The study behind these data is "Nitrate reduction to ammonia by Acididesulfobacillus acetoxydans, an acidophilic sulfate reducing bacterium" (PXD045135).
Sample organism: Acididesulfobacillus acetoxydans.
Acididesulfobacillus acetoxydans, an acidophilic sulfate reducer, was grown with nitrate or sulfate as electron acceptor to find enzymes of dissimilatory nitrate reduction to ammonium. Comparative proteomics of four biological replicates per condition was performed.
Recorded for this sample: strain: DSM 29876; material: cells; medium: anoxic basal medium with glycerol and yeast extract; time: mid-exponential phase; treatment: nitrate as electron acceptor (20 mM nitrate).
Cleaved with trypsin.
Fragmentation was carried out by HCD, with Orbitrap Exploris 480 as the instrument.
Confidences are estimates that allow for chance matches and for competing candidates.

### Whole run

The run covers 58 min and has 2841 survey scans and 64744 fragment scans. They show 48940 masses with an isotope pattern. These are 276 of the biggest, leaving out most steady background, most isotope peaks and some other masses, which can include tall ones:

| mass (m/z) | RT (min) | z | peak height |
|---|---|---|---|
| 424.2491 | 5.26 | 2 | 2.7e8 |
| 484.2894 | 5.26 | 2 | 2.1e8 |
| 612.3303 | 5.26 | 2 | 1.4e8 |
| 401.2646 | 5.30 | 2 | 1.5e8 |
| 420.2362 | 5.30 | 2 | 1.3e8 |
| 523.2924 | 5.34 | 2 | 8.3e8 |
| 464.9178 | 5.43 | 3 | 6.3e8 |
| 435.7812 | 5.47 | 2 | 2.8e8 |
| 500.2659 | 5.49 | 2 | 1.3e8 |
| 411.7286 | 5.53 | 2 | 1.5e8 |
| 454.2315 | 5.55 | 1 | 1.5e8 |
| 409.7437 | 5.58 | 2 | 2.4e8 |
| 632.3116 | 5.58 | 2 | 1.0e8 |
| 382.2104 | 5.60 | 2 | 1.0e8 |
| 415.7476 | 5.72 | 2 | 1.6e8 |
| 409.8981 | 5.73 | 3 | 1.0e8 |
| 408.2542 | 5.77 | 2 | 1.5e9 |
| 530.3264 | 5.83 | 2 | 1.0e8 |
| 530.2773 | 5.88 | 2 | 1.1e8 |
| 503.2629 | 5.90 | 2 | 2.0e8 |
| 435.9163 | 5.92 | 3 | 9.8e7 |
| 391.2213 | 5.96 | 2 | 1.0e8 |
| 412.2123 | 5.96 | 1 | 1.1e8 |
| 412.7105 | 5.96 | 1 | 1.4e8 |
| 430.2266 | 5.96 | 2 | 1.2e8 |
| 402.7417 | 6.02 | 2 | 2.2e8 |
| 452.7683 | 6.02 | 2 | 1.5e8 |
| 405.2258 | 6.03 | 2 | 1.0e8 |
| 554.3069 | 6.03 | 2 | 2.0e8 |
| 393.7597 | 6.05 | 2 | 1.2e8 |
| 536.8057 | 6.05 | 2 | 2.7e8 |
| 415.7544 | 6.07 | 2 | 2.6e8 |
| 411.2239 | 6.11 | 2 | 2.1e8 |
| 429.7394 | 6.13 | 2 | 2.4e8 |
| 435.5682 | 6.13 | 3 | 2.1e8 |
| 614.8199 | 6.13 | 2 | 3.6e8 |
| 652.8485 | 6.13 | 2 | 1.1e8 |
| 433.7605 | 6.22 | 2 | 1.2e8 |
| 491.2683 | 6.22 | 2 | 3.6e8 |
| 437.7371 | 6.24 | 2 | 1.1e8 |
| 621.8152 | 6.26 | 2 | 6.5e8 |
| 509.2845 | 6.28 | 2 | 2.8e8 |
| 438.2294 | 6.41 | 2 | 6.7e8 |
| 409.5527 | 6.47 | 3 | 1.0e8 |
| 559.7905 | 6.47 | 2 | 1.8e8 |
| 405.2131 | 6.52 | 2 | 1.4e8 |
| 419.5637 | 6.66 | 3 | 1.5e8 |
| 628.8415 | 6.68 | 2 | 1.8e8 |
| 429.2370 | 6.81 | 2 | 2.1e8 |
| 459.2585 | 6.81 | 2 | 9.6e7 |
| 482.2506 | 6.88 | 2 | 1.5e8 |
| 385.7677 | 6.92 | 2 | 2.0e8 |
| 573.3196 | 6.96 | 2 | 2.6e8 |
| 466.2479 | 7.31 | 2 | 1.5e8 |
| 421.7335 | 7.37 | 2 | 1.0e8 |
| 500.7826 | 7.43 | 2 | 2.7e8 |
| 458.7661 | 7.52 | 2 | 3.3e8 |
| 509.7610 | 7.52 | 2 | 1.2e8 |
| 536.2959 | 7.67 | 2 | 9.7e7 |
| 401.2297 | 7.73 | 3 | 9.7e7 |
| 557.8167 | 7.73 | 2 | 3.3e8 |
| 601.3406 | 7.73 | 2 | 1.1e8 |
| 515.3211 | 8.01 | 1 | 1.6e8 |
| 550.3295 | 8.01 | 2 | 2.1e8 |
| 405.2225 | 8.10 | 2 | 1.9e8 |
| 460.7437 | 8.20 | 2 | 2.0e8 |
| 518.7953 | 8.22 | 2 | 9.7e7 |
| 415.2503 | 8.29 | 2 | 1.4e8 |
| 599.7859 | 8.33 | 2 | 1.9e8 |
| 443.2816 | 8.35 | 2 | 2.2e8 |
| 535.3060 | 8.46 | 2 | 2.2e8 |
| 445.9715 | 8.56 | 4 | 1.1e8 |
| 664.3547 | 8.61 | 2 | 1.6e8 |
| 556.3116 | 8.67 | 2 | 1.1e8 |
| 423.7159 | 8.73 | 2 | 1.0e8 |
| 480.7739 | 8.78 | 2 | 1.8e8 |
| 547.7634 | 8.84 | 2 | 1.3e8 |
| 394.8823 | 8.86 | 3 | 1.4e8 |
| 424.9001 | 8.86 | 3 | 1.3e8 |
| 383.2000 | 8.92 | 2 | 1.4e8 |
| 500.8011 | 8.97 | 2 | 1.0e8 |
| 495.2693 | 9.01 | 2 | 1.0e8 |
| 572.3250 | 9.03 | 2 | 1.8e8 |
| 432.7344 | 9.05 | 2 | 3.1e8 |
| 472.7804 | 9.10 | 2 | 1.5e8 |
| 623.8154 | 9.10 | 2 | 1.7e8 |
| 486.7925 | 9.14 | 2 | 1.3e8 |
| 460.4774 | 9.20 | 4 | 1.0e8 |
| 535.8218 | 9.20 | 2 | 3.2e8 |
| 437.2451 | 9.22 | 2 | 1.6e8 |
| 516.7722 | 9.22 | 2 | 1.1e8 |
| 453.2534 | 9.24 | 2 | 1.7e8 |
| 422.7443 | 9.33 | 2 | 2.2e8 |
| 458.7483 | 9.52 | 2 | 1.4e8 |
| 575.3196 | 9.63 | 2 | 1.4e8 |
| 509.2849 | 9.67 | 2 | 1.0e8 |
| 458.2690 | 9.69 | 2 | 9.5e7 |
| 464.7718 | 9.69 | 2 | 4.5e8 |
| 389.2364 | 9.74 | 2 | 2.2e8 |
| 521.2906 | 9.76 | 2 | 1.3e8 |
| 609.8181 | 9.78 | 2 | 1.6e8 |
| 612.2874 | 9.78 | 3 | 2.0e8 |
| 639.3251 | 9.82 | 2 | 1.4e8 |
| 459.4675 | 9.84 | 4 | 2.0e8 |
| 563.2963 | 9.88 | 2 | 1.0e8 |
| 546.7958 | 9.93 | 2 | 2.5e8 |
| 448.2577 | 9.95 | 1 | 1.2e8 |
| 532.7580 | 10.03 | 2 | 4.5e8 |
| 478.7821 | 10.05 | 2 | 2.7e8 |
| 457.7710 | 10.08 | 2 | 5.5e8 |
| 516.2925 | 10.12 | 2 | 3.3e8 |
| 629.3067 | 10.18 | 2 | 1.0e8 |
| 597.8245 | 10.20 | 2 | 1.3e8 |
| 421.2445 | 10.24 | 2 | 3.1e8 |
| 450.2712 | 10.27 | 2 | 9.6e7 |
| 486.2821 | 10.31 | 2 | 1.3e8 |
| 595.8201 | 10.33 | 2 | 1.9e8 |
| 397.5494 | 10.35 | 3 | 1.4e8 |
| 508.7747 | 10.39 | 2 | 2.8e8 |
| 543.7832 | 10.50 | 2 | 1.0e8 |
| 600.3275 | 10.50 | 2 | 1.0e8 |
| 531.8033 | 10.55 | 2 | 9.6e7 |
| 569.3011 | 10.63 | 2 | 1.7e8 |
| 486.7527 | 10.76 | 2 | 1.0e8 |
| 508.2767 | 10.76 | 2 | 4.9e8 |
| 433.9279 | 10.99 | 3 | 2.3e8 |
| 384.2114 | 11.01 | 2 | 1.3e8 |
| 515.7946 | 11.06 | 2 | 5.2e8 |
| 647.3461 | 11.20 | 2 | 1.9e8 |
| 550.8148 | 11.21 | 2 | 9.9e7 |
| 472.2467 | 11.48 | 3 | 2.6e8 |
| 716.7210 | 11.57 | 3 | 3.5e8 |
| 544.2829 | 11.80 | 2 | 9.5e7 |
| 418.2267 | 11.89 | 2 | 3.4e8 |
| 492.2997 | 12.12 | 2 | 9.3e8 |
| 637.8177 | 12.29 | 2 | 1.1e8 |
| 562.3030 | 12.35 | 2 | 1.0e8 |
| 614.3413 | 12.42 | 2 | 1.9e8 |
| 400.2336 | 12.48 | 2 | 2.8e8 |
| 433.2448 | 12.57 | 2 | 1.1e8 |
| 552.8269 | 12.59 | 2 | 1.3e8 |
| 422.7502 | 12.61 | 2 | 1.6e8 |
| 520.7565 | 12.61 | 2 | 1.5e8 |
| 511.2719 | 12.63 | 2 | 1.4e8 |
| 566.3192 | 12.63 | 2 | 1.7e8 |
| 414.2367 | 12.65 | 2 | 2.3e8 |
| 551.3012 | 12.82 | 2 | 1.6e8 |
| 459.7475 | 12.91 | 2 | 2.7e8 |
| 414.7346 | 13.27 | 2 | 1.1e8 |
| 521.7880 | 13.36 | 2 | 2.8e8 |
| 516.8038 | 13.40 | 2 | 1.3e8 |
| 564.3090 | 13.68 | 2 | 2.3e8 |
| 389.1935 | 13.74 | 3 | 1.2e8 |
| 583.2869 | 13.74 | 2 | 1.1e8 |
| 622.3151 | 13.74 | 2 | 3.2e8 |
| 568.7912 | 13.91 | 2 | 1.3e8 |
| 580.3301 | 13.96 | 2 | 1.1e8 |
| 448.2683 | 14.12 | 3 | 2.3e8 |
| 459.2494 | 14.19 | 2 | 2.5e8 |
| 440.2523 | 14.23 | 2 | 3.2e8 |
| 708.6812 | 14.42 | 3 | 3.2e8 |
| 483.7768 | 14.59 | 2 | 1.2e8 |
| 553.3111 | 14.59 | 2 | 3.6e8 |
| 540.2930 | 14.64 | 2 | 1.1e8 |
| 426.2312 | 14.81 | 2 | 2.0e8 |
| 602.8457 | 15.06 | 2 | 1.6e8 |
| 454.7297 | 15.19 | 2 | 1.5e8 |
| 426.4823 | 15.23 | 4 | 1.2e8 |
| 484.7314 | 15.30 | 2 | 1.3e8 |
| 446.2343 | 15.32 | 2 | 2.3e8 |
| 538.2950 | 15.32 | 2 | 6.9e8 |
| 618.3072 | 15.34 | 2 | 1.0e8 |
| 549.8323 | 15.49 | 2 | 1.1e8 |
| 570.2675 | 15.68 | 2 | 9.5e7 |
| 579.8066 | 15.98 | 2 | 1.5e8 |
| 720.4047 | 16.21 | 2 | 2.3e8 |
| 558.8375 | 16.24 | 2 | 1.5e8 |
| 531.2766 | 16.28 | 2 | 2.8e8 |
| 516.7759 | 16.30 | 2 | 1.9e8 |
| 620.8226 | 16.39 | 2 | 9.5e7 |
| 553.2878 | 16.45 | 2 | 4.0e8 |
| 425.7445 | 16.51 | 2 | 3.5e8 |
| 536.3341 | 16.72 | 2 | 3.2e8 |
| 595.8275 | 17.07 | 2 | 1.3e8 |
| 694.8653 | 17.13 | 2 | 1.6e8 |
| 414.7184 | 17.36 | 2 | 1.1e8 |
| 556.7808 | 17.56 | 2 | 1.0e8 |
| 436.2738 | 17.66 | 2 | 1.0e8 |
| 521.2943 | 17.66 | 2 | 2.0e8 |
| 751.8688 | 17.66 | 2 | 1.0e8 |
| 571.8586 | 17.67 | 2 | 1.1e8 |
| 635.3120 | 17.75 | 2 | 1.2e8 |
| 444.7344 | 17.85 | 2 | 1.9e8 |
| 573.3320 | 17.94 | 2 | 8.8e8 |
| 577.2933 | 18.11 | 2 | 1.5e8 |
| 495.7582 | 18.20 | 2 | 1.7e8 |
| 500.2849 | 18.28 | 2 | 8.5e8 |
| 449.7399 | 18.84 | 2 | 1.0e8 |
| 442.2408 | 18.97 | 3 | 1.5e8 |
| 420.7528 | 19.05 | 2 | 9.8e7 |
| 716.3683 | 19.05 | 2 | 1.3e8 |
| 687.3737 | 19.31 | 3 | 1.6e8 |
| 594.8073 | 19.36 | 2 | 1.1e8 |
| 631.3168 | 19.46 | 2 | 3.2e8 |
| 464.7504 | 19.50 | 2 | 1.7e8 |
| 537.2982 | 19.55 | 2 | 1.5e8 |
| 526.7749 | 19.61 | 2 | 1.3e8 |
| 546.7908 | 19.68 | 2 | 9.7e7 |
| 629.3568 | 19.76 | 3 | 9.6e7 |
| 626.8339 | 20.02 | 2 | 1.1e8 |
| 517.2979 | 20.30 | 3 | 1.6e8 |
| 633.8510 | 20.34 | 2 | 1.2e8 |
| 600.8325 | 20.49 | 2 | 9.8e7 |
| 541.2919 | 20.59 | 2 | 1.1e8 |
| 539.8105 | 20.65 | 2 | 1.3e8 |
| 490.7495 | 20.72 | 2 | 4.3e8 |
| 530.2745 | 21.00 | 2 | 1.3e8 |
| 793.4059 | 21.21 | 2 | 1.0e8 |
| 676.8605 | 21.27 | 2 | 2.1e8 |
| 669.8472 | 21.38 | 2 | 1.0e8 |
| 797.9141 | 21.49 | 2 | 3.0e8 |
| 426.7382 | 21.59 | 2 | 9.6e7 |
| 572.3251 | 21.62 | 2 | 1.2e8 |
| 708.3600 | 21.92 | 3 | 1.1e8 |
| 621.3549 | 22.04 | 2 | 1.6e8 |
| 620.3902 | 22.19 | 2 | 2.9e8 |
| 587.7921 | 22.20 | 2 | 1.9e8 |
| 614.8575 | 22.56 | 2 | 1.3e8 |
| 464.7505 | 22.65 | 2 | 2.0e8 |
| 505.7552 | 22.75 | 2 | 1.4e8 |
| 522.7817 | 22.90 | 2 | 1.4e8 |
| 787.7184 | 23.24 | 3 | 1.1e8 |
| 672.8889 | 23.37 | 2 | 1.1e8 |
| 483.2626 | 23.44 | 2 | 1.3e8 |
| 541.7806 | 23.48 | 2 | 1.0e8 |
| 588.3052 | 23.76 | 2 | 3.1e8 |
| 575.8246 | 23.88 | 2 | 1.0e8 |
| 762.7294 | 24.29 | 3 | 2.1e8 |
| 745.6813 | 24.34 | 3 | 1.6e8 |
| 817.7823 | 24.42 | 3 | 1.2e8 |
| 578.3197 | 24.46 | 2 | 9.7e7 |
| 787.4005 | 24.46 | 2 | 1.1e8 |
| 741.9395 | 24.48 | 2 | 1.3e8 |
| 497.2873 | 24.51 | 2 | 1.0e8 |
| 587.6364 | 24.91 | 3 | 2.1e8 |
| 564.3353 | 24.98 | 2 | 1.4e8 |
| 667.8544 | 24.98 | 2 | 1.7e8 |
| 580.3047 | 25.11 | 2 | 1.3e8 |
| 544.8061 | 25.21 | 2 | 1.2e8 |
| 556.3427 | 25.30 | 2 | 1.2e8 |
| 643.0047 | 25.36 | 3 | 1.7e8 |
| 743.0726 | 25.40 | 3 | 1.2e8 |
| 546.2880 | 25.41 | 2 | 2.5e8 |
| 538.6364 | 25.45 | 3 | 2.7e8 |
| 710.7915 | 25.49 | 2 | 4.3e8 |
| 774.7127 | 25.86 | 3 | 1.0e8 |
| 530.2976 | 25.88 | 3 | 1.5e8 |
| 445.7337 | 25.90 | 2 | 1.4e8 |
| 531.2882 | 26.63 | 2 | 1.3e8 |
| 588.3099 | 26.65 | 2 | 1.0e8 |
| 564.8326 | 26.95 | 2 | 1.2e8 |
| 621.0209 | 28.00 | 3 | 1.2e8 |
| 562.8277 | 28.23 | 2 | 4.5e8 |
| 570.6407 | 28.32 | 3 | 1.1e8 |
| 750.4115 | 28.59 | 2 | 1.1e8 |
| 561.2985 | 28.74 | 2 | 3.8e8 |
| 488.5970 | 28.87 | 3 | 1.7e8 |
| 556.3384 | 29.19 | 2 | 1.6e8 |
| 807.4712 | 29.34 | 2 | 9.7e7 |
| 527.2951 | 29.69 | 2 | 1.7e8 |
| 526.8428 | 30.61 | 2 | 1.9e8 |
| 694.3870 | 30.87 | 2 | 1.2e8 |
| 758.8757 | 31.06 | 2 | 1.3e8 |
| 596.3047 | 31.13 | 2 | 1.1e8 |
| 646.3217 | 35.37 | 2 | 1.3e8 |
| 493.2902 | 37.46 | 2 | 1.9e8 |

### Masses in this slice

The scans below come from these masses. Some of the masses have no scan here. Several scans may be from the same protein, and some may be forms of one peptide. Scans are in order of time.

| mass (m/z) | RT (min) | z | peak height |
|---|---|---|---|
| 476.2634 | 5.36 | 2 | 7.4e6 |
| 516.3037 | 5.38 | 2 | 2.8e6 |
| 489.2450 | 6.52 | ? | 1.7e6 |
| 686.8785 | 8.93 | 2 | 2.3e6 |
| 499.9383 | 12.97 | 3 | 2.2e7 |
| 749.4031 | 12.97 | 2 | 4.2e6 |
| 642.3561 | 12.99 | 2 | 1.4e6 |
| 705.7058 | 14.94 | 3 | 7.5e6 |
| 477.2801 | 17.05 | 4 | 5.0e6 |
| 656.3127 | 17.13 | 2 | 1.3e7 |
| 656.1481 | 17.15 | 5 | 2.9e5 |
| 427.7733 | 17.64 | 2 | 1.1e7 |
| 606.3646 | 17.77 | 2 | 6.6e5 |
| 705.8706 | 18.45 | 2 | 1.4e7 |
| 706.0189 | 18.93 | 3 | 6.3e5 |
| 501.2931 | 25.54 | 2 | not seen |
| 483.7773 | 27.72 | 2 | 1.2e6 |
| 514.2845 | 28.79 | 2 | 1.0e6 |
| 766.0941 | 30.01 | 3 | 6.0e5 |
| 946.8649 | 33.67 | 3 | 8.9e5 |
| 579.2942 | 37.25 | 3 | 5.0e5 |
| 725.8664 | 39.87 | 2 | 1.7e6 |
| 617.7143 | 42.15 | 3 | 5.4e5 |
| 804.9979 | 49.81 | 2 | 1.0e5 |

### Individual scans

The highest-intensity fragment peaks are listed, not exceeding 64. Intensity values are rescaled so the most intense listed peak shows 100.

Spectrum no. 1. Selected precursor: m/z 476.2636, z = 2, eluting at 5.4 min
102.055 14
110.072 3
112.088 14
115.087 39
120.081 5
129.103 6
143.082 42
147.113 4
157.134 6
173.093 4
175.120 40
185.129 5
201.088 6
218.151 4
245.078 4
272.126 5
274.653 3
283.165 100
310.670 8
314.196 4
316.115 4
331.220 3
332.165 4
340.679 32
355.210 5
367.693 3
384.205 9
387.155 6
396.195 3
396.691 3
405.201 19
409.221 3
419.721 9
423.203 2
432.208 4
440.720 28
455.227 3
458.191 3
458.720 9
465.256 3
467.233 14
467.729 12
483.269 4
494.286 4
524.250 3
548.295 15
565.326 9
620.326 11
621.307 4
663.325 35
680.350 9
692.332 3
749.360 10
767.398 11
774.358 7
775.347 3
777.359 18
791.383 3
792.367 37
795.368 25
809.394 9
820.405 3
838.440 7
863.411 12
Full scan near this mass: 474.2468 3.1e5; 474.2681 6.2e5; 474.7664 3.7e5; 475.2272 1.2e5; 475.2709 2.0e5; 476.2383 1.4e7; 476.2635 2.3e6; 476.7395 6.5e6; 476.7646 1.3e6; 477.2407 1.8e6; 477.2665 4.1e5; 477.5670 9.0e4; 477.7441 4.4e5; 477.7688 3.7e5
Peaks accounted for:
110.072 → H immonium
120.081 → F immonium
129.103 → y1-H2O
147.113 → y1
157.134 → a2
185.129 → b2
218.151 → y2
310.670 → y5++
355.210 → y3
367.693 → b6++
384.205 → y6++
419.721 → y7++
465.256 → y4-H2O
483.269 → y4
620.326 → y5
767.398 → y6
838.440 → y7
Leading candidate: IAFHQHAK
Estimated confidence: fairly confident, 90%
Other possibilities: none
From: ABC transporter (DEACI_0432, A0A8S0VVM5)

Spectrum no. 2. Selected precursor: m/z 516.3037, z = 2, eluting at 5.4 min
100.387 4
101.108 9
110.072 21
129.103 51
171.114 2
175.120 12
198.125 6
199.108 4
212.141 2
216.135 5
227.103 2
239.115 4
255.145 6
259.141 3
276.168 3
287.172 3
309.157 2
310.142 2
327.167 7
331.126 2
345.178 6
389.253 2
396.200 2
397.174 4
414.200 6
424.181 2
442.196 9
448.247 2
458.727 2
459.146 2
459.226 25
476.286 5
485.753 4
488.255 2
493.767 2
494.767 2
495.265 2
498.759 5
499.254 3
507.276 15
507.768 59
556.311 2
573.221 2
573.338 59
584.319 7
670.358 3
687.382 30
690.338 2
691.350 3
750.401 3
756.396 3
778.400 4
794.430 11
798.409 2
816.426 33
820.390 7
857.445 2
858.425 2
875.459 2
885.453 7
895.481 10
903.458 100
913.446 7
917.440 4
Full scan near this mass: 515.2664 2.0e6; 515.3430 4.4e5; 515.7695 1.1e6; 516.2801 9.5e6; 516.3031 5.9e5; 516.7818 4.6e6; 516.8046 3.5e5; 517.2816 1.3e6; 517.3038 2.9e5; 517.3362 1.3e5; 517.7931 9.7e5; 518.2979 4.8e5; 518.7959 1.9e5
Peaks accounted for: no ion series assigned
Leading candidate: no reliable match
Several fragments fit a peptide of similar m/z: KSENPSITR (2+), giving y1 175.120, b2 216.135, y2 276.168, b3 345.178, y3 389.253, y4 476.286, y5 573.338, y6 687.382, y7 816.426, y8 903.458

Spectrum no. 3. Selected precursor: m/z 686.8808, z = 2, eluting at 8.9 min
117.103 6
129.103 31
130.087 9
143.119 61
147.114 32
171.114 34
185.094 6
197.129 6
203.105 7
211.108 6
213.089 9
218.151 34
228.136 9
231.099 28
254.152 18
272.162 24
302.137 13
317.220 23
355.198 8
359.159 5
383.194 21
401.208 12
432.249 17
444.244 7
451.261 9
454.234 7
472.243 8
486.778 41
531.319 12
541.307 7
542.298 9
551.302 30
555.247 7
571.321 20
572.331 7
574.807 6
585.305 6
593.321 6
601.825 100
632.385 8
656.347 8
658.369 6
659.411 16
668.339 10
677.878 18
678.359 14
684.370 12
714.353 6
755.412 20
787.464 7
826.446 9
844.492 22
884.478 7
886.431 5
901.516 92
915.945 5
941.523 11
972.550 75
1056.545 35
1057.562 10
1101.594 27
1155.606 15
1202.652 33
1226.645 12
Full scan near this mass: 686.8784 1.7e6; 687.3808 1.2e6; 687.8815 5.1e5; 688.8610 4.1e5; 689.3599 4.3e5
Peaks accounted for:
129.103 → y1-H2O
130.087 → y1-NH3
143.119 → a2
147.114 → y1
171.114 → b2
203.105 → TE-CO internal
213.089 → TE-H2O internal
218.151 → y2
231.099 → TE internal
254.152 → b3-H2O
272.162 → b3
302.137 → TEA internal
317.220 → y3
359.159 → TEAG internal
383.194 → b4-H2O
401.208 → b4
432.249 → y4
444.244 → a5
451.261 → y9++
454.234 → b5-H2O
472.243 → b5
486.778 → y10++
531.319 → y5
542.298 → y11-H2O++
551.302 → y11++
601.825 → y12++
658.369 → y13++
659.411 → y6
677.878 → prec-H2O++
678.359 → prec-NH3++
714.353 → b8
787.464 → y7
844.492 → y8
901.516 → y9
972.550 → y10
1056.545 → b11
1101.594 → y11
1155.606 → b12
1202.652 → y12
1226.645 → b13
Leading candidate: GITEAGGQKVDVAK
Estimated confidence: confident, 99%
Other possibilities: none
From: UDP-N-acetylmuramoylalanine--D-glutamate ligase (murD, A0A8S0X6Y9)

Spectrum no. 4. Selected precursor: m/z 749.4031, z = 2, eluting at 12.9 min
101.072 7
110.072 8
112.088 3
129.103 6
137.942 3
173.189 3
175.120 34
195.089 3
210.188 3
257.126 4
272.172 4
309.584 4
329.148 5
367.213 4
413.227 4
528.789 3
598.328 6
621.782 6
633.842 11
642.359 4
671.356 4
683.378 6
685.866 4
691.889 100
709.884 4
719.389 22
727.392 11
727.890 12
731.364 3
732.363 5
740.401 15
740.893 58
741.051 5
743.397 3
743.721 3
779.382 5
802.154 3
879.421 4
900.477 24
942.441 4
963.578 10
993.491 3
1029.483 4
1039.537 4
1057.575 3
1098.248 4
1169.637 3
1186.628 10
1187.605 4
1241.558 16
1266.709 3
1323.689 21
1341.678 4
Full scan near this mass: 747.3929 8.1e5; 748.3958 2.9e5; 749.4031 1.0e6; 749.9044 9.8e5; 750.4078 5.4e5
Peaks accounted for:
101.072 → Q immonium
110.072 → H immonium
112.088 → R-NH3 immonium
175.120 → y1
329.148 → b4
413.227 → y3
528.789 → y8++
598.328 → b6
633.842 → y11-NH3++
642.359 → y11++
683.378 → y12-NH3++
691.889 → y12++
740.401 → prec-H2O++
740.893 → prec-NH3++
900.477 → y7
1039.537 → y8-NH3
1186.628 → b11
1323.689 → b12
Leading candidate: DVGGLRPYQVTHR
Estimated confidence: confident, 99%
Other possibilities: none
From: ABC transporter (DEACI_0432, A0A8S0VVM5)

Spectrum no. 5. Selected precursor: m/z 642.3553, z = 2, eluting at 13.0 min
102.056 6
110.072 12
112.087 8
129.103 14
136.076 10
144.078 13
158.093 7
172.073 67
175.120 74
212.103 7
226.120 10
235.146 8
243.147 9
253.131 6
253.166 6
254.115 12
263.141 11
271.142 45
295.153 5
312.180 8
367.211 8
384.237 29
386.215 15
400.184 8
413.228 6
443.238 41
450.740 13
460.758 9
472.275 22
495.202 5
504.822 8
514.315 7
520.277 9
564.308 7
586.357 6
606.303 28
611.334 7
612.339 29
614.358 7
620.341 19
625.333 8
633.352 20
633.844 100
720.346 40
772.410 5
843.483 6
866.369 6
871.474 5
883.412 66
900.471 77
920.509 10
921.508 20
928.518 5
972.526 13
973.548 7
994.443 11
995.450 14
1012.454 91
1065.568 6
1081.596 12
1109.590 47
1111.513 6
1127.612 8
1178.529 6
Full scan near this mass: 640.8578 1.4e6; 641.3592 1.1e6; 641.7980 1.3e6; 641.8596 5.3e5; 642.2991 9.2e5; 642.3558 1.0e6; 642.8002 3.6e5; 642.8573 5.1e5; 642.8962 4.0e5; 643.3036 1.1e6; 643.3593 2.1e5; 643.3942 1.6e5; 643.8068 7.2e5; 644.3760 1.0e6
Compared with scan 4, the neutral mass is about 214.10 Da lighter. The two peak together, so the shorter may have broken off the longer in the ion source. The peaks in common include scan 4's y1, y3 and y7. Shifted by that mass: scan 4's b6 to 384.237 (b4 here), b11 to 972.526 (b9 here), b12 to 1109.590 (b10 here).
Peaks accounted for:
110.072 → H immonium
112.087 → R-NH3 immonium
136.076 → Y immonium
158.093 → y1-NH3
175.120 → y1
295.153 → y2-NH3
312.180 → y2
367.211 → b4-NH3
384.237 → b4
413.228 → y3
450.740 → y7++
520.277 → y8-NH3++
633.352 → prec-H2O++
633.844 → prec-NH3++
772.410 → b7
843.483 → a8
871.474 → b8
900.471 → y7
972.526 → b9
1081.596 → a10
1109.590 → b10
Leading candidate: GGLRPYQVTHR
Estimated confidence: confident, 99%
Other possibilities: none
From: ABC transporter (DEACI_0432, A0A8S0VVM5)

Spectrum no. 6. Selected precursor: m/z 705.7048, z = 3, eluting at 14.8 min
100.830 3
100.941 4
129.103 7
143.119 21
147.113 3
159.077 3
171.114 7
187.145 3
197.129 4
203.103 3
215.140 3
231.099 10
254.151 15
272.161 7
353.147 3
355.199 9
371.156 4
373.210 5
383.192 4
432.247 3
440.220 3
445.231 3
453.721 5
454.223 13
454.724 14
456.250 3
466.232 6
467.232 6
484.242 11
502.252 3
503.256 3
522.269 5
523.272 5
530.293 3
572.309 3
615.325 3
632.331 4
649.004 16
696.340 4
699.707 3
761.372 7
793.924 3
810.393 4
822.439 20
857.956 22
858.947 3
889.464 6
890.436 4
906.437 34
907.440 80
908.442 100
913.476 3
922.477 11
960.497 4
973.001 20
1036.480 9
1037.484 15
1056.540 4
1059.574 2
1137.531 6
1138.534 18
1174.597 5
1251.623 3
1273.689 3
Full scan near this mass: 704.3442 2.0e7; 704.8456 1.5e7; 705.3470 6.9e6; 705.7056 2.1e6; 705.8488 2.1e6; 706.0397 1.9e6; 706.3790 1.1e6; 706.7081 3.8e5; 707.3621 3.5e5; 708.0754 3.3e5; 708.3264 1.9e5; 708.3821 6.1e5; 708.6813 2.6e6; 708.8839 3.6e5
Relative to scan 3, this peptide measures about 742.35 Da heavier. Recurring here: scan 3's b2, b3, b11 and y1. Moved by the same mass, divided by the ion's charge: that scan's y2 to 960.497 (y9 here), y3 to 1059.574 (y10 here), y4 to 1174.597 (y11 here), y9++ to 822.439 (y16++ here), y10++ to 857.956 (y17++ here).
Peaks accounted for:
129.103 → y1-H2O
143.119 → a2
147.113 → y1
171.114 → b2
254.151 → b3-H2O
272.161 → b3
383.192 → b4-H2O
432.247 → y4
445.231 → y8++
530.293 → y10++
615.325 → y18+++
632.331 → y6
649.004 → y19+++
696.340 → b8-H2O
699.707 → prec-H2O+++
761.372 → y7
793.924 → y15++
822.439 → y16++
857.956 → y17++
889.464 → y8
913.476 → y18-H2O++
922.477 → y18++
960.497 → y9
973.001 → y19++
1056.540 → b11
1059.574 → y10
1174.597 → y11
Leading candidate: GITEAGGQKVDVAKEAEGVEK
Estimated confidence: confident, 99%
Other possibilities: none
From: UDP-N-acetylmuramoylalanine--D-glutamate ligase (murD, A0A8S0X6Y9)
Apparently also in the isolation window: GTLTEPGTESPYR (2+), giving b2 159.077, b4 373.210, b5 502.252, y4 522.269, y8 906.437

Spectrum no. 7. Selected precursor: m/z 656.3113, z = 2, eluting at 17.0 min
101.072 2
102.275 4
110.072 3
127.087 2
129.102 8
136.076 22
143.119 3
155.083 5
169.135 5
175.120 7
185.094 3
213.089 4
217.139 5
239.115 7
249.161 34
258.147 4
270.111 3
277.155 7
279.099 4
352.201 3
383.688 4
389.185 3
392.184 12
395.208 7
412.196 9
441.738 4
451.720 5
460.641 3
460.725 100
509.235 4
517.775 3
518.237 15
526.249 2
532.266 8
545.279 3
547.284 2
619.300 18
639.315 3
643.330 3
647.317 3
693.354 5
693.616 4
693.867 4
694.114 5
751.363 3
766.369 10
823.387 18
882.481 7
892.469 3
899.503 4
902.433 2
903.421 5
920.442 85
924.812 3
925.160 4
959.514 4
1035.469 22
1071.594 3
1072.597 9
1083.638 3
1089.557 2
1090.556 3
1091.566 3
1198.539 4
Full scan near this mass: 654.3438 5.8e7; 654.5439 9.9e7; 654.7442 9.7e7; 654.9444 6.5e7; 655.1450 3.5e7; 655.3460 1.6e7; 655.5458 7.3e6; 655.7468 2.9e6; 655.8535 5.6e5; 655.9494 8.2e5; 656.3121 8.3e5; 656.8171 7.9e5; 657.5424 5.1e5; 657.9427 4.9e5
Peaks accounted for:
110.072 → H immonium
127.087 → PG-CO internal
136.076 → Y immonium
155.083 → PG internal
175.120 → y1
185.094 → DP-CO internal
213.089 → DP internal
249.161 → a2
270.111 → DPG internal
277.155 → b2
279.099 → YD internal
383.688 → y6++
389.185 → PGFS internal
392.184 → b3
395.208 → y3
412.196 → y7++
451.720 → y8-H2O++
460.725 → y8++
509.235 → y9-H2O++
518.237 → y9++
532.266 → y4
619.300 → y5
766.369 → y6
823.387 → y7
902.433 → y8-H2O
903.421 → y8-NH3
920.442 → y8
1035.469 → y9
1198.539 → y10
Leading candidate: LYDPGFSHGYR
Estimated confidence: confident, 99%
Other possibilities: none
From: Cobalt-precorrin-4 C(11)-methyltransferase (DEACI_2575, A0A8S0WPG7)

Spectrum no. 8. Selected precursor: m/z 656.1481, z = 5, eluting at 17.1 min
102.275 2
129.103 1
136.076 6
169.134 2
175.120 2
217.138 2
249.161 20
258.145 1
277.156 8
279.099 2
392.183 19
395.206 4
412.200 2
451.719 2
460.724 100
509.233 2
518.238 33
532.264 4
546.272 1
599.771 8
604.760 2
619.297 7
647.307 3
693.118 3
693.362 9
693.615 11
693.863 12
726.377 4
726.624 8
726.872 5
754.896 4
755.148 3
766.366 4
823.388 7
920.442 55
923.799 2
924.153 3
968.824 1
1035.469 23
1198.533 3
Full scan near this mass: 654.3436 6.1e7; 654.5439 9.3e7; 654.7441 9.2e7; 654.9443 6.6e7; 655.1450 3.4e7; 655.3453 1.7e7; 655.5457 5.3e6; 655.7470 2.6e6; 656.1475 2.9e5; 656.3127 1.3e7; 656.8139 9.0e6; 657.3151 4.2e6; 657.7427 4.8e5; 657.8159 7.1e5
Peaks accounted for:
136.076 → Y immonium
175.120 → y1
249.161 → LY-CO internal
277.156 → LY internal
279.099 → YD internal
392.183 → LYD internal
395.206 → y3
412.200 → y7++
451.719 → y8-H2O++
460.724 → y8++
509.233 → y9-H2O++
518.238 → y9++
532.264 → y4
599.771 → y10++
619.297 → y5
647.307 → y11-H2O++
766.366 → y6
823.388 → y7
920.442 → y8
1035.469 → y9
1198.533 → y10
Leading candidate: TAQILVGDFLTSPYSRSKLYDPGFSHGYR selected as M+1
Estimated confidence: fairly confident, 85%
Other possibilities: none
From: Cobalt-precorrin-4 C(11)-methyltransferase (DEACI_2575, A0A8S0WPG7)

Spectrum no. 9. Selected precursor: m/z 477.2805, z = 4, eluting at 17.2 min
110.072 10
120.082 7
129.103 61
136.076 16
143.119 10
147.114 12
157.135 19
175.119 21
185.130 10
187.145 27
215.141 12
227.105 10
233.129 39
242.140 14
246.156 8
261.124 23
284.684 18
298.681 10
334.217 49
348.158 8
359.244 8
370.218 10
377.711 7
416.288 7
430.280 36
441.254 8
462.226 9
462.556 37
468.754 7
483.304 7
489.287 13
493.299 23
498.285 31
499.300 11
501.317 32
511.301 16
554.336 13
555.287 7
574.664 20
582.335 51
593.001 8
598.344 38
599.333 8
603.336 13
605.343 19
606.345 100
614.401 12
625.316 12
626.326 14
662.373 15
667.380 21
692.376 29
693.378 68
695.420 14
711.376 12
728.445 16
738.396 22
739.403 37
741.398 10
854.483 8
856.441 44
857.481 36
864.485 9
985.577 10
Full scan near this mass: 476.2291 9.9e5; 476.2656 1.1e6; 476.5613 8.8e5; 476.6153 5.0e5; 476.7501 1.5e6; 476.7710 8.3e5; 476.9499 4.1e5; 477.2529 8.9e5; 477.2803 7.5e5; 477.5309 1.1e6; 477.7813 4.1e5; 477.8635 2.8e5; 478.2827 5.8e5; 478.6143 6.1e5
Peaks accounted for:
157.135 → a2
175.119 → y1
185.130 → b2
246.156 → y2
298.681 → b6++
359.244 → y3
430.280 → y4
493.299 → y9++
499.300 → b5
501.317 → y5
574.664 → y16+++
598.344 → y17+++
606.345 → y11++
614.401 → y6
695.420 → b7
711.376 → PEKENL internal
728.445 → y7
857.481 → y8
985.577 → y9
Leading candidate: LAGRTPVPEKENLAALAR
Estimated confidence: confident, 99%
Other possibilities: none
From: Cobalt-precorrin-4 C(11)-methyltransferase (DEACI_2575, A0A8S0WPG7)

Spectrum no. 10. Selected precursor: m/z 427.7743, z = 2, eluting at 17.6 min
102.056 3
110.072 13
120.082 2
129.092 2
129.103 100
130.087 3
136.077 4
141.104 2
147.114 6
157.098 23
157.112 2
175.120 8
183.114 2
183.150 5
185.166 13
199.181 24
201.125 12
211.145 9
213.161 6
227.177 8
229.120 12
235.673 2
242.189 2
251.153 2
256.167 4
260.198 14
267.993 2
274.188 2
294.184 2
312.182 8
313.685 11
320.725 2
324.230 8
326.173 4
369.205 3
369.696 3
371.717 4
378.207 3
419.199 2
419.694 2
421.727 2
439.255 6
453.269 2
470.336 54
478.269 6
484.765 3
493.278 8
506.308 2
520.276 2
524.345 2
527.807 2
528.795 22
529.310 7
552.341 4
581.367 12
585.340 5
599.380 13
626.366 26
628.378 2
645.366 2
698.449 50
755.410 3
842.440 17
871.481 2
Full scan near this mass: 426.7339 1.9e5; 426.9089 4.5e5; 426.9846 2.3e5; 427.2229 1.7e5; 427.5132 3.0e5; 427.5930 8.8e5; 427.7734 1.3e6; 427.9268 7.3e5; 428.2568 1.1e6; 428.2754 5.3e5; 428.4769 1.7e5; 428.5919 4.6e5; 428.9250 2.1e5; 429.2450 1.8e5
Peaks accounted for:
102.056 → E immonium
129.103 → a2
130.087 → y1-NH3
147.114 → y1
157.098 → b2
183.150 → PI-CO internal
201.125 → VE-CO internal
211.145 → PI internal
229.120 → VE internal
235.673 → y4++
242.189 → y2-H2O
256.167 → b3
260.198 → y2
324.230 → PIL internal
326.173 → VEP internal
439.255 → VEPI internal
470.336 → y4
581.367 → y5-H2O
599.380 → y5
698.449 → y6
Leading candidate: GVVEPILK
Estimated confidence: confident, 99%
Other possibilities: none
From: UDP-N-acetylmuramoylalanine--D-glutamate ligase (murD, A0A8S0X6Y9)
Apparently also in the isolation window: LLVLSEPPKER (3+), giving y1 175.120, b2 227.177, y4 529.310, y5 626.366, y6 755.410, y7 842.440

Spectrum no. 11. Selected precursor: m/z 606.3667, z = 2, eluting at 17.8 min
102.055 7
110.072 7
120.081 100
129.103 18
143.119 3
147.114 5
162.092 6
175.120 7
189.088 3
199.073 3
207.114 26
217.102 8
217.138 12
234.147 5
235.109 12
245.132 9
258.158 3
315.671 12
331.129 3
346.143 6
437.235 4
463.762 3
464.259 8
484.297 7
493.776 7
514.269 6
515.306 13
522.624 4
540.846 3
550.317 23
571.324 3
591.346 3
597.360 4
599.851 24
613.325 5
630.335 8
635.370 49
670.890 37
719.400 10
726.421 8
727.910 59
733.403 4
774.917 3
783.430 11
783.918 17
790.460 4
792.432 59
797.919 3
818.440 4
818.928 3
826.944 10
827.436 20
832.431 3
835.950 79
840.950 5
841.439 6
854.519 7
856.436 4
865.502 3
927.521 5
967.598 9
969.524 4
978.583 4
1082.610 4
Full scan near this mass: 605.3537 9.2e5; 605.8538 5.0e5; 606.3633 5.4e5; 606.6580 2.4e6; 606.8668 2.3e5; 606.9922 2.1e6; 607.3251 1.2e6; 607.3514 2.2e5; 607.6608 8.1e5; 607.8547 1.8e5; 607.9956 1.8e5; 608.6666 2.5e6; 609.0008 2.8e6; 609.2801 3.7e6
Peaks accounted for:
102.055 → E immonium
110.072 → H immonium
129.103 → y1-H2O
147.114 → y1
217.138 → a2
234.147 → y2
245.132 → b2
484.297 → y4
540.846 → y9++
597.360 → prec-H2O++
613.325 → y5
726.421 → y6
854.519 → y7
865.502 → b7
967.598 → y8
978.583 → b8
Leading candidate: MLLKLEHLSK
Estimated confidence: fairly confident, 90%
Other possibilities: none
From: ABC transporter (DEACI_0432, A0A8S0VVM5)

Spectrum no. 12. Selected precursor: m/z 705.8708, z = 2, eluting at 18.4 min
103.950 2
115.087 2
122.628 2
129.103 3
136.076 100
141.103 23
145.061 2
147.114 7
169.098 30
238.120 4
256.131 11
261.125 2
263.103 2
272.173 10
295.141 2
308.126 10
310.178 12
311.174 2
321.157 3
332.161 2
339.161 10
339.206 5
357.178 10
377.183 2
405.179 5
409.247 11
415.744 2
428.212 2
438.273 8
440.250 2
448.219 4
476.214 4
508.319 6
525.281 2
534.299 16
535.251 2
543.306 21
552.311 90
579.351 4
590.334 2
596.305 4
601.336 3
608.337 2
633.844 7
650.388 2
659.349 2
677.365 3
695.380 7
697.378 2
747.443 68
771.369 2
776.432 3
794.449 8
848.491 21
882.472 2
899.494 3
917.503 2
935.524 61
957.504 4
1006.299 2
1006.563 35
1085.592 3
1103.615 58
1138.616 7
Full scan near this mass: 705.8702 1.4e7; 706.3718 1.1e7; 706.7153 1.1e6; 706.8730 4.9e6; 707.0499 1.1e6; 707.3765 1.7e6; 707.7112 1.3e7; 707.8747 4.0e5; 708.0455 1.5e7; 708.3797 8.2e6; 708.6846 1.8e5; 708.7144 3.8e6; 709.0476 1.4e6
Peaks accounted for:
129.103 → y1-H2O
136.076 → Y immonium
141.103 → PA-CO internal
145.061 → b2
147.114 → y1
169.098 → PA internal
238.120 → PAS-H2O internal
256.131 → PAS internal
261.125 → YP internal
308.126 → b3
310.178 → y2
332.161 → YPA internal
339.206 → PAAV internal
357.178 → PAST internal
377.183 → a4
405.179 → b4
409.247 → y3
415.744 → y8-H2O++
438.273 → PAAVV internal
448.219 → a5
476.214 → b5
508.319 → y4
543.306 → y11-H2O++
552.311 → y11++
579.351 → y5
601.336 → PAAVVY internal
633.844 → y12++
650.388 → y6
747.443 → y7
848.491 → y8
935.524 → y9
1006.563 → y10
1103.615 → y11
Leading candidate: SGYPASTPAAVVYK
Estimated confidence: confident, 99%
Other possibilities: none
From: Cobalt-precorrin-4 C(11)-methyltransferase (DEACI_2575, A0A8S0WPG7)

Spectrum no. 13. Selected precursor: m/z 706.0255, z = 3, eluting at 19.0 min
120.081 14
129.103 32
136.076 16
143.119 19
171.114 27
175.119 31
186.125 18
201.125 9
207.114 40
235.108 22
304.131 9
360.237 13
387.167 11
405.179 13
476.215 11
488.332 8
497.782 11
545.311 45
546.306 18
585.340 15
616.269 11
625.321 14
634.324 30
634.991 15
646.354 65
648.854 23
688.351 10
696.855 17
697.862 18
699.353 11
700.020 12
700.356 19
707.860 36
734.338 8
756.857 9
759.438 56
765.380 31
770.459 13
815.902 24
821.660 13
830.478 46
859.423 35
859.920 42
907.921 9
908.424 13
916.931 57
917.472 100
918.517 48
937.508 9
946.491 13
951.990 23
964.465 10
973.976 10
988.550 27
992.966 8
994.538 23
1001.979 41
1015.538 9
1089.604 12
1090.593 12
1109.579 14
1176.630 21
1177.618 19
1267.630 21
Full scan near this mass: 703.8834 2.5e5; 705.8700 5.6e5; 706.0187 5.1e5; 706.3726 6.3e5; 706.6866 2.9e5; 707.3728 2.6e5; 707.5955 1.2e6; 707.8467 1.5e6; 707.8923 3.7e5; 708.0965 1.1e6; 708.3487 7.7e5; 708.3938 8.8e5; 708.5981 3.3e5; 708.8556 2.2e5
Peaks accounted for:
120.081 → F immonium
143.119 → a2
171.114 → b2
175.119 → y1
360.237 → y3
488.332 → y4
497.782 → y9++
625.321 → y12-H2O++
634.324 → y12++
699.353 → y13-NH3++
700.020 → prec-H2O+++
700.356 → prec-NH3+++
707.860 → y13++
756.857 → y14-NH3++
765.380 → y14++
815.902 → y15++
859.423 → y16++
859.920 → y16++ isotope
907.921 → y17-H2O++
908.424 → y17-NH3++
916.931 → y17++
964.465 → y18-H2O++
992.966 → y19-H2O++
994.538 → y9
1001.979 → y19++
1109.579 → y10
1267.630 → y12
Leading candidate: IGIDSTDFGTDSGTNFKGKR
Estimated confidence: fairly confident, 90%
Other possibilities: none
From: UDP-N-acetylmuramoylalanine--D-glutamate ligase (murD, A0A8S0X6Y9)

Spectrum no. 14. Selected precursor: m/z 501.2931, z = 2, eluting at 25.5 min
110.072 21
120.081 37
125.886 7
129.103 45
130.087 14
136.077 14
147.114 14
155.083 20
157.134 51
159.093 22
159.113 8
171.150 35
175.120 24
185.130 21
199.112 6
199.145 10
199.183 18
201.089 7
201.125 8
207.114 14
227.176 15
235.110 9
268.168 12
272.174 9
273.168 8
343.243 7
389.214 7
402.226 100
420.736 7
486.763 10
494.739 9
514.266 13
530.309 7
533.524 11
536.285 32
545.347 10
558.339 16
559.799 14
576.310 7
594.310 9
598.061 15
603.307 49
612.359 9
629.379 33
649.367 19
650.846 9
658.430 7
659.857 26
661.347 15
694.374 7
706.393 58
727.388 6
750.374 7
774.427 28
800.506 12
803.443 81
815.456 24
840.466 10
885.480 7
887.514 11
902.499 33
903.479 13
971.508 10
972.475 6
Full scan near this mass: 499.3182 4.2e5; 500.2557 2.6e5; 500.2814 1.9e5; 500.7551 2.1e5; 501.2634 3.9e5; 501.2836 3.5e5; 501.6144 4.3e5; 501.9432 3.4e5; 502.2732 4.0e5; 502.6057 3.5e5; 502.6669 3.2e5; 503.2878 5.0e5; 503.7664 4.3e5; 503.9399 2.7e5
Peaks accounted for:
120.081 → F immonium
171.150 → a2
175.120 → y1
199.145 → b2
268.168 → PGL internal
389.214 → y3
402.226 → y7++
536.285 → y4
649.367 → y5
706.393 → y6
803.443 → y7
885.480 → y8-NH3
902.499 → y8
Leading candidate: VVPGLFVDR
Estimated confidence: confident, 99%
Other possibilities: none
From: tRNA-specific 2-thiouridylase MnmA (mnmA, A0A8S0XBR9)
Apparently also in the isolation window: ALISFMLDRHTAK (3+), giving y1 147.114, b2 185.130, y5 612.359, y6 727.388, y7 840.466, y8 971.508

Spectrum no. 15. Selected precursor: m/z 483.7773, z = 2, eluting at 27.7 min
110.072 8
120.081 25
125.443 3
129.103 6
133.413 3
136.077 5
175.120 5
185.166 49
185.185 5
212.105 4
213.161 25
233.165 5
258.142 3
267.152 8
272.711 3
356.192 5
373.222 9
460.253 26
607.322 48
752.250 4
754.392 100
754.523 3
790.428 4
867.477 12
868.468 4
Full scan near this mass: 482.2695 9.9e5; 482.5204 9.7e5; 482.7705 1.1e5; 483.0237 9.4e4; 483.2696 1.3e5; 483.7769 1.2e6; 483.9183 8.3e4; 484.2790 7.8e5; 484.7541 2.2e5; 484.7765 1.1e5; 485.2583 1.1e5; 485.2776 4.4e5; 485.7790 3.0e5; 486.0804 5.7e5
Peaks accounted for:
120.081 → F immonium
175.120 → y1
185.166 → a2
213.161 → b2
356.192 → y3-NH3
373.222 → y3
460.253 → y4
607.322 → y5
754.392 → y6
867.477 → y7
Leading candidate: VLFFSPTR
Estimated confidence: confident, 99%
Other possibilities: none
From: UDP-N-acetylmuramoylalanine--D-glutamate ligase (murD, A0A8S0X6Y9)

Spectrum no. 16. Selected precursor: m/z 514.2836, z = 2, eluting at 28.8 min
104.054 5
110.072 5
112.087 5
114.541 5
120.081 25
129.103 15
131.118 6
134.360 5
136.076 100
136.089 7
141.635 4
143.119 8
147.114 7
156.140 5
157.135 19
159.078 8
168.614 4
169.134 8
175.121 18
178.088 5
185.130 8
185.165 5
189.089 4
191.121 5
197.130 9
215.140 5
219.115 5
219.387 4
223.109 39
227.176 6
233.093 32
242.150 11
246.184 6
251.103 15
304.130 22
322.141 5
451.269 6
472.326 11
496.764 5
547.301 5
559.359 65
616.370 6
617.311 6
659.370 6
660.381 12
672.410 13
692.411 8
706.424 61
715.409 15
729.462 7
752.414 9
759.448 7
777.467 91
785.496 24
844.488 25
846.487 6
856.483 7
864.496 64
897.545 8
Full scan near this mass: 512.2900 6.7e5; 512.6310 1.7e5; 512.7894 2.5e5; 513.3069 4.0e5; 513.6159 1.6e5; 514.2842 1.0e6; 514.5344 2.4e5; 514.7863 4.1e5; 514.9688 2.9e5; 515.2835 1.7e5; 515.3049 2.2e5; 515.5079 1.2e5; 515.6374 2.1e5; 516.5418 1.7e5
Peaks accounted for:
112.087 → R-NH3 immonium
120.081 → F immonium
136.076 → Y immonium
157.135 → AI-CO internal
159.078 → SA internal
175.121 → y1
185.130 → AI internal
219.115 → AF internal
223.109 → a2
227.176 → IL internal
233.093 → b2-H2O
251.103 → b2
304.130 → b3-H2O
322.141 → b3
472.326 → y4
559.359 → y5
706.424 → y6
759.448 → y7-H2O
777.467 → y7
846.487 → y8-H2O
864.496 → y8
Leading candidate: YSAFSAILR
Estimated confidence: confident, 99%
Other possibilities: none
From: ABC transporter (DEACI_0432, A0A8S0VVM5)

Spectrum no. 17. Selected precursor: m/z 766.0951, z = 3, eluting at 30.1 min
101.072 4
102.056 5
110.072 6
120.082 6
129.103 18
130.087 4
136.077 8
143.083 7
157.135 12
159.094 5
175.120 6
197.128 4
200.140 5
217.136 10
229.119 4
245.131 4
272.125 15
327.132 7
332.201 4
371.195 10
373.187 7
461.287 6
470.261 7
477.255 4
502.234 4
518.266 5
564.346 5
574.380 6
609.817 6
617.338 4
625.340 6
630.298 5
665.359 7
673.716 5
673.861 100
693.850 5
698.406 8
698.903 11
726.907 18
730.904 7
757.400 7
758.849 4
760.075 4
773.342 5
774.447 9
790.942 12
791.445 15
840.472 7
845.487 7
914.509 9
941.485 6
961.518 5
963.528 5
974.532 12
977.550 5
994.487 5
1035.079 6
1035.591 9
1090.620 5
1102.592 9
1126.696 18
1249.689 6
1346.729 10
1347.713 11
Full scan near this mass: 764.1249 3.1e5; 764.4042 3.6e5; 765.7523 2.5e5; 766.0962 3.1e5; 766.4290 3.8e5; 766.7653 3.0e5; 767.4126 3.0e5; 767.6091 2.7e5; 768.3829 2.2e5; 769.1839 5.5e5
Peaks accounted for:
101.072 → Q immonium
102.056 → E immonium
120.082 → F immonium
129.103 → y1-H2O
130.087 → y1-NH3
143.083 → b2
272.125 → b3
327.132 → GPGD internal
332.201 → y3
371.195 → b4
470.261 → b5
617.338 → b6
698.406 → y13++
698.903 → y13++ isotope
726.907 → y14++
760.075 → prec-H2O+++
790.942 → y16++
791.445 → y16++ isotope
840.472 → y17++
963.528 → y19++
974.532 → b20-NH3++
1126.696 → y10
Leading candidate: AAEVVFVGAGPGDPELITLKGQK
Estimated confidence: fairly confident, 90%
Other possibilities: none
From: Cobalt-precorrin-4 C(11)-methyltransferase (DEACI_2575, A0A8S0WPG7)

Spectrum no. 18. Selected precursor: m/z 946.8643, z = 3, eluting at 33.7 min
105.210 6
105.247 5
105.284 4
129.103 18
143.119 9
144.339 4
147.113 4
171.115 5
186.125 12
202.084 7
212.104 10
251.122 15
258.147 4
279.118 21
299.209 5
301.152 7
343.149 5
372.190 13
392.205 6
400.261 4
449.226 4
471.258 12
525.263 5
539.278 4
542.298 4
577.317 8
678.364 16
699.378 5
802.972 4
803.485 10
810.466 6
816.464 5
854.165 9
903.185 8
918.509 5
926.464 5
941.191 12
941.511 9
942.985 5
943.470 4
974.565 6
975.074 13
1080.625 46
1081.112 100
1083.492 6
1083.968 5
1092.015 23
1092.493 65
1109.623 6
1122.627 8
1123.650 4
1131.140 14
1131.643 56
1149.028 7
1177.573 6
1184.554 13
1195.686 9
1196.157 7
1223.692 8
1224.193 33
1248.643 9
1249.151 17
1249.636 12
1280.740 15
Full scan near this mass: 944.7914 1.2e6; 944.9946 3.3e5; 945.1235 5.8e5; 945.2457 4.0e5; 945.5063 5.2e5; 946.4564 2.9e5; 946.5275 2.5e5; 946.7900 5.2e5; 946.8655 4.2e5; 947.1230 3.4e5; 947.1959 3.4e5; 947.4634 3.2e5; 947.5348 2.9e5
Peaks accounted for: no ion series assigned
Leading candidate: unassigned

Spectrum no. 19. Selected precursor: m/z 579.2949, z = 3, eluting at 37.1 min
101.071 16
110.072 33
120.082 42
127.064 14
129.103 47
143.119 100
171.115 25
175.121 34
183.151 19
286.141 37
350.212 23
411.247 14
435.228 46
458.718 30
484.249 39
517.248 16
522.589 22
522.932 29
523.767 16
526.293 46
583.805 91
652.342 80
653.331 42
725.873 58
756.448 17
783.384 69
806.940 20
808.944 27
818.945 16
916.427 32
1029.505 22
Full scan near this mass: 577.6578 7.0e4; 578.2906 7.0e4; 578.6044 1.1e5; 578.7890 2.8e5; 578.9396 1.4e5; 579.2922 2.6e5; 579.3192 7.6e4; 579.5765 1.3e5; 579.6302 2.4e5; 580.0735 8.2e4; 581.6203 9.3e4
Peaks accounted for:
110.072 → H immonium
120.082 → F immonium
143.119 → a2
171.115 → b2
175.121 → y1
286.141 → b3
484.249 → y11+++
526.293 → y8++
583.805 → y9++
652.342 → y10++
725.873 → y11++
756.448 → y6-NH3
783.384 → y12++
Leading candidate: GLDFHDFMTLVRER
Estimated confidence: fairly confident, 90%
Other possibilities: none
From: UDP-N-acetylmuramoylalanine--D-glutamate ligase (murD, A0A8S0X6Y9)

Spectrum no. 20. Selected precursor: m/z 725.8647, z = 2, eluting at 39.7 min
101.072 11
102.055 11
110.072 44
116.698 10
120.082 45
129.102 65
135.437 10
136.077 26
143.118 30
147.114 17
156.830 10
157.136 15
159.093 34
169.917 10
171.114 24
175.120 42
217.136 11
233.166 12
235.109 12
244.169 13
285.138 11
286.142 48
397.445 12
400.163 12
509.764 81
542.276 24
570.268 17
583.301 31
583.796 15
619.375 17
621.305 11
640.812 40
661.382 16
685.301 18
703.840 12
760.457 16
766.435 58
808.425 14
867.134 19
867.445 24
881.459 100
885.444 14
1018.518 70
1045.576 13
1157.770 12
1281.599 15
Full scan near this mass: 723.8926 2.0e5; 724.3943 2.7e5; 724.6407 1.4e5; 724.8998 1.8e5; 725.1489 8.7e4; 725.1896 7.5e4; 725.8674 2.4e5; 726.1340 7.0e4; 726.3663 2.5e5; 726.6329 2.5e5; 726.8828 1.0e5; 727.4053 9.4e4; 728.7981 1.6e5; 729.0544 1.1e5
Compared with scan 19, the neutral mass is about 285.15 Da lighter. Recurring here: that scan's b2, b3 and y1. Shifted by that mass, divided by the ion's charge: scan 19's y10++ to 509.764 (y8++ here), y11++ to 583.301 (y9++ here), y12++ to 640.812 (y10++ here).
Peaks accounted for:
110.072 → H immonium
120.082 → F immonium
143.118 → a2
171.114 → b2
175.120 → y1
285.138 → FH internal
286.142 → b3
400.163 → DFH internal
509.764 → y8++
542.276 → a5
570.268 → b5
583.301 → y9++
640.812 → y10++
685.301 → b6
766.435 → y6
881.459 → y7
1018.518 → y8
Leading candidate: GLDFHDFMTLVR
Estimated confidence: confident, 99%
Other possibilities: none
From: UDP-N-acetylmuramoylalanine--D-glutamate ligase (murD, A0A8S0X6Y9)

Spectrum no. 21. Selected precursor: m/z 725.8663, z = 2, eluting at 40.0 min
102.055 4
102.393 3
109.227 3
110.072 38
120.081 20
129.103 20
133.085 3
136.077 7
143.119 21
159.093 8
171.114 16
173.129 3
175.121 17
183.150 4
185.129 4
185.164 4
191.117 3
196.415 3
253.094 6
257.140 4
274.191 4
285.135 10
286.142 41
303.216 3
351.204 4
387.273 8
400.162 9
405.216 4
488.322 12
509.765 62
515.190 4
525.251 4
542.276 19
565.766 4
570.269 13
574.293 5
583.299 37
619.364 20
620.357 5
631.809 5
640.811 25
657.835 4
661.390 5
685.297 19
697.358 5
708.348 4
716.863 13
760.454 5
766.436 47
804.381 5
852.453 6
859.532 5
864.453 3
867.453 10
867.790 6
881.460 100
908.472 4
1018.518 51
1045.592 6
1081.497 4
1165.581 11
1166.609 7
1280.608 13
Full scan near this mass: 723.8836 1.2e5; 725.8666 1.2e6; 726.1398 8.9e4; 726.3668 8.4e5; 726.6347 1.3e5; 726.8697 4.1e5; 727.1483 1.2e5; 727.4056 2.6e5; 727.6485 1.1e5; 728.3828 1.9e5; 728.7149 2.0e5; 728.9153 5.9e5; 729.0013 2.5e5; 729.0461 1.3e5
The same precursor as scan 20 and at about the same time. Shared peaks include that scan's b6, y1, y6, y7, y8, y8++, y9++ and y10++.
Peaks accounted for:
110.072 → H immonium
120.081 → F immonium
143.119 → a2
171.114 → b2
175.121 → y1
253.094 → HD internal
257.140 → FH-CO internal
274.191 → y2
285.135 → FH internal
286.142 → b3
387.273 → y3
400.162 → DFH internal
488.322 → y4
509.765 → y8++
515.190 → DFHD internal
542.276 → a5
570.269 → b5
574.293 → y9-H2O++
583.299 → y9++
619.364 → y5
631.809 → y10-H2O++
640.811 → y10++
685.297 → b6
697.358 → y11++
716.863 → prec-H2O++
766.436 → y6
881.460 → y7
1018.518 → y8
1165.581 → y9
1280.608 → y10
Leading candidate: GLDFHDFMTLVR
Estimated confidence: confident, 99%
Other possibilities: none
From: UDP-N-acetylmuramoylalanine--D-glutamate ligase (murD, A0A8S0X6Y9)

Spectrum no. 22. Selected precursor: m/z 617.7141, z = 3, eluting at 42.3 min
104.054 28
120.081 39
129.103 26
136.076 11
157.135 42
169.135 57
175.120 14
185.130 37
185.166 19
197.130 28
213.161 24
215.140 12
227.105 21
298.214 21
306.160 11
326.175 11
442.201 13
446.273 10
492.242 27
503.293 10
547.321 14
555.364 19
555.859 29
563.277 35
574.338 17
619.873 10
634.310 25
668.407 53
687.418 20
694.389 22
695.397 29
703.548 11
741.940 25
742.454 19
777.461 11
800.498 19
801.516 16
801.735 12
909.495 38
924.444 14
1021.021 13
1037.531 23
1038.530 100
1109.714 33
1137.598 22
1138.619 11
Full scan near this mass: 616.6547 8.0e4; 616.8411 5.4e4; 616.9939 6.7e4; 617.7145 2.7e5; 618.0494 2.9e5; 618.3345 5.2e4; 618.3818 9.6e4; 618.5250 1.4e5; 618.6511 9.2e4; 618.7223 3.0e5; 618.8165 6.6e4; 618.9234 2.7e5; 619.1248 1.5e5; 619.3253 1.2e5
Peaks accounted for:
120.081 → F immonium
129.103 → y1-H2O
157.135 → a2
185.130 → b2
298.214 → b3
446.273 → y4
503.293 → y5
555.364 → y11++
574.338 → y6
619.873 → y12++
668.407 → y13++
687.418 → y7
741.940 → y14++
777.461 → y15++
800.498 → y8
1109.714 → y11
Leading candidate: ALLAFPEPLVLLAGGKNK
Estimated confidence: confident, 99%
Other possibilities: none
From: UDP-N-acetylmuramoylalanine--D-glutamate ligase (murD, A0A8S0X6Y9)

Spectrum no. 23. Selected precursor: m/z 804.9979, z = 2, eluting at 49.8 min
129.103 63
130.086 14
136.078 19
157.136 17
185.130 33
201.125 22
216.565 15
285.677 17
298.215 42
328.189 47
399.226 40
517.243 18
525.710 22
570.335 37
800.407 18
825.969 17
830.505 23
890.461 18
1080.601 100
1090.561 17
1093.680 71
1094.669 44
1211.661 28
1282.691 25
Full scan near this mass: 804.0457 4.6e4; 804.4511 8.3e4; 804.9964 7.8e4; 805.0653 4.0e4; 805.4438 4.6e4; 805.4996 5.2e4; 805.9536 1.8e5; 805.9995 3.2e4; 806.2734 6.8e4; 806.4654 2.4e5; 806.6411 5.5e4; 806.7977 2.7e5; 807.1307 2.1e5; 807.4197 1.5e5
Peaks accounted for:
129.103 → y1-H2O
130.086 → y1-NH3
157.136 → a2
185.130 → b2
298.215 → b3
1093.680 → y11
Leading candidate: ALLAFPEPLVLLAGGK
Estimated confidence: tentative, 60%
Other possibilities: none
From: UDP-N-acetylmuramoylalanine--D-glutamate ligase (murD, A0A8S0X6Y9), if the peptide is right

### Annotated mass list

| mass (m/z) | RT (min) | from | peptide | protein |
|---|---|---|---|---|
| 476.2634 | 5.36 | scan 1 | IAFHQHAK | ABC transporter (A0A8S0VVM5) |
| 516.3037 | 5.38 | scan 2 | unknown | - |
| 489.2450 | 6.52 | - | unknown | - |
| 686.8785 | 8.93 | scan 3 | GITEAGGQKVDVAK | murD |
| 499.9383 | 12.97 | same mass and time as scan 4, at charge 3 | DVGGLRPYQVTHR | ABC transporter (A0A8S0VVM5) |
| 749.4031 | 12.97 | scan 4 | DVGGLRPYQVTHR | ABC transporter (A0A8S0VVM5) |
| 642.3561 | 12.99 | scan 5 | GGLRPYQVTHR | ABC transporter (A0A8S0VVM5) |
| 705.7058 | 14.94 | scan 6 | GITEAGGQKVDVAKEAEGVEK | murD |
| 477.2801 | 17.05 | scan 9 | LAGRTPVPEKENLAALAR | Cobalt-precorrin-4 C(11)-methyltransferase (A0A8S0WPG7) |
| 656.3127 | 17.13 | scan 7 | LYDPGFSHGYR | Cobalt-precorrin-4 C(11)-methyltransferase (A0A8S0WPG7) |
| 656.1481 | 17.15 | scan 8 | TAQILVGDFLTSPYSRSKLYDPGFSHGYR selected as M+1 | Cobalt-precorrin-4 C(11)-methyltransferase (A0A8S0WPG7) |
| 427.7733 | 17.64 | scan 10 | GVVEPILK | murD |
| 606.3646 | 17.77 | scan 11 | MLLKLEHLSK | ABC transporter (A0A8S0VVM5) |
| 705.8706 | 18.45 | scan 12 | SGYPASTPAAVVYK | Cobalt-precorrin-4 C(11)-methyltransferase (A0A8S0WPG7) |
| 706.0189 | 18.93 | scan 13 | IGIDSTDFGTDSGTNFKGKR | murD |
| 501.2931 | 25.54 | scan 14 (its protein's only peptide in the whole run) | VVPGLFVDR | mnmA (rests on one peptide) |
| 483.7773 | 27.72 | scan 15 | VLFFSPTR | murD |
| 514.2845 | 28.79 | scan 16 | YSAFSAILR | ABC transporter (A0A8S0VVM5) |
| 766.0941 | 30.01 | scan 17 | AAEVVFVGAGPGDPELITLKGQK | Cobalt-precorrin-4 C(11)-methyltransferase (A0A8S0WPG7) |
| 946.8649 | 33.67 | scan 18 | unknown | - |
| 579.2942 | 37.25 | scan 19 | GLDFHDFMTLVRER | murD |
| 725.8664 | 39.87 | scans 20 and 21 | GLDFHDFMTLVR | murD |
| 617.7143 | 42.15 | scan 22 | ALLAFPEPLVLLAGGKNK | murD |
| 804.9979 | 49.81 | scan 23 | ALLAFPEPLVLLAGGK (uncertain) | murD, if the peptide is right |

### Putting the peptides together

- Scans 1, 4, 5, 11 and 16: 5 peptides of ABC transporter (DEACI_0432, A0A8S0VVM5). These scans cover residues 1-10, 65-77 and 100-116 of its 254 residues.
- Scans 3, 6, 10, 13, 15, 19, 20, 21 and 22: 8 peptides of UDP-N-acetylmuramoylalanine--D-glutamate ligase (murD, A0A8S0X6Y9). These scans cover residues 2-21, 249-256, 275-282, 354-385 and 473-493 of its 515 residues. Scan 23 may belong here too.
- Scans 7, 8, 9, 12 and 17: 5 peptides of Cobalt-precorrin-4 C(11)-methyltransferase (DEACI_2575, A0A8S0WPG7). These scans cover residues 2-24, 140-157, 180-193 and 221-249 of its 254 residues.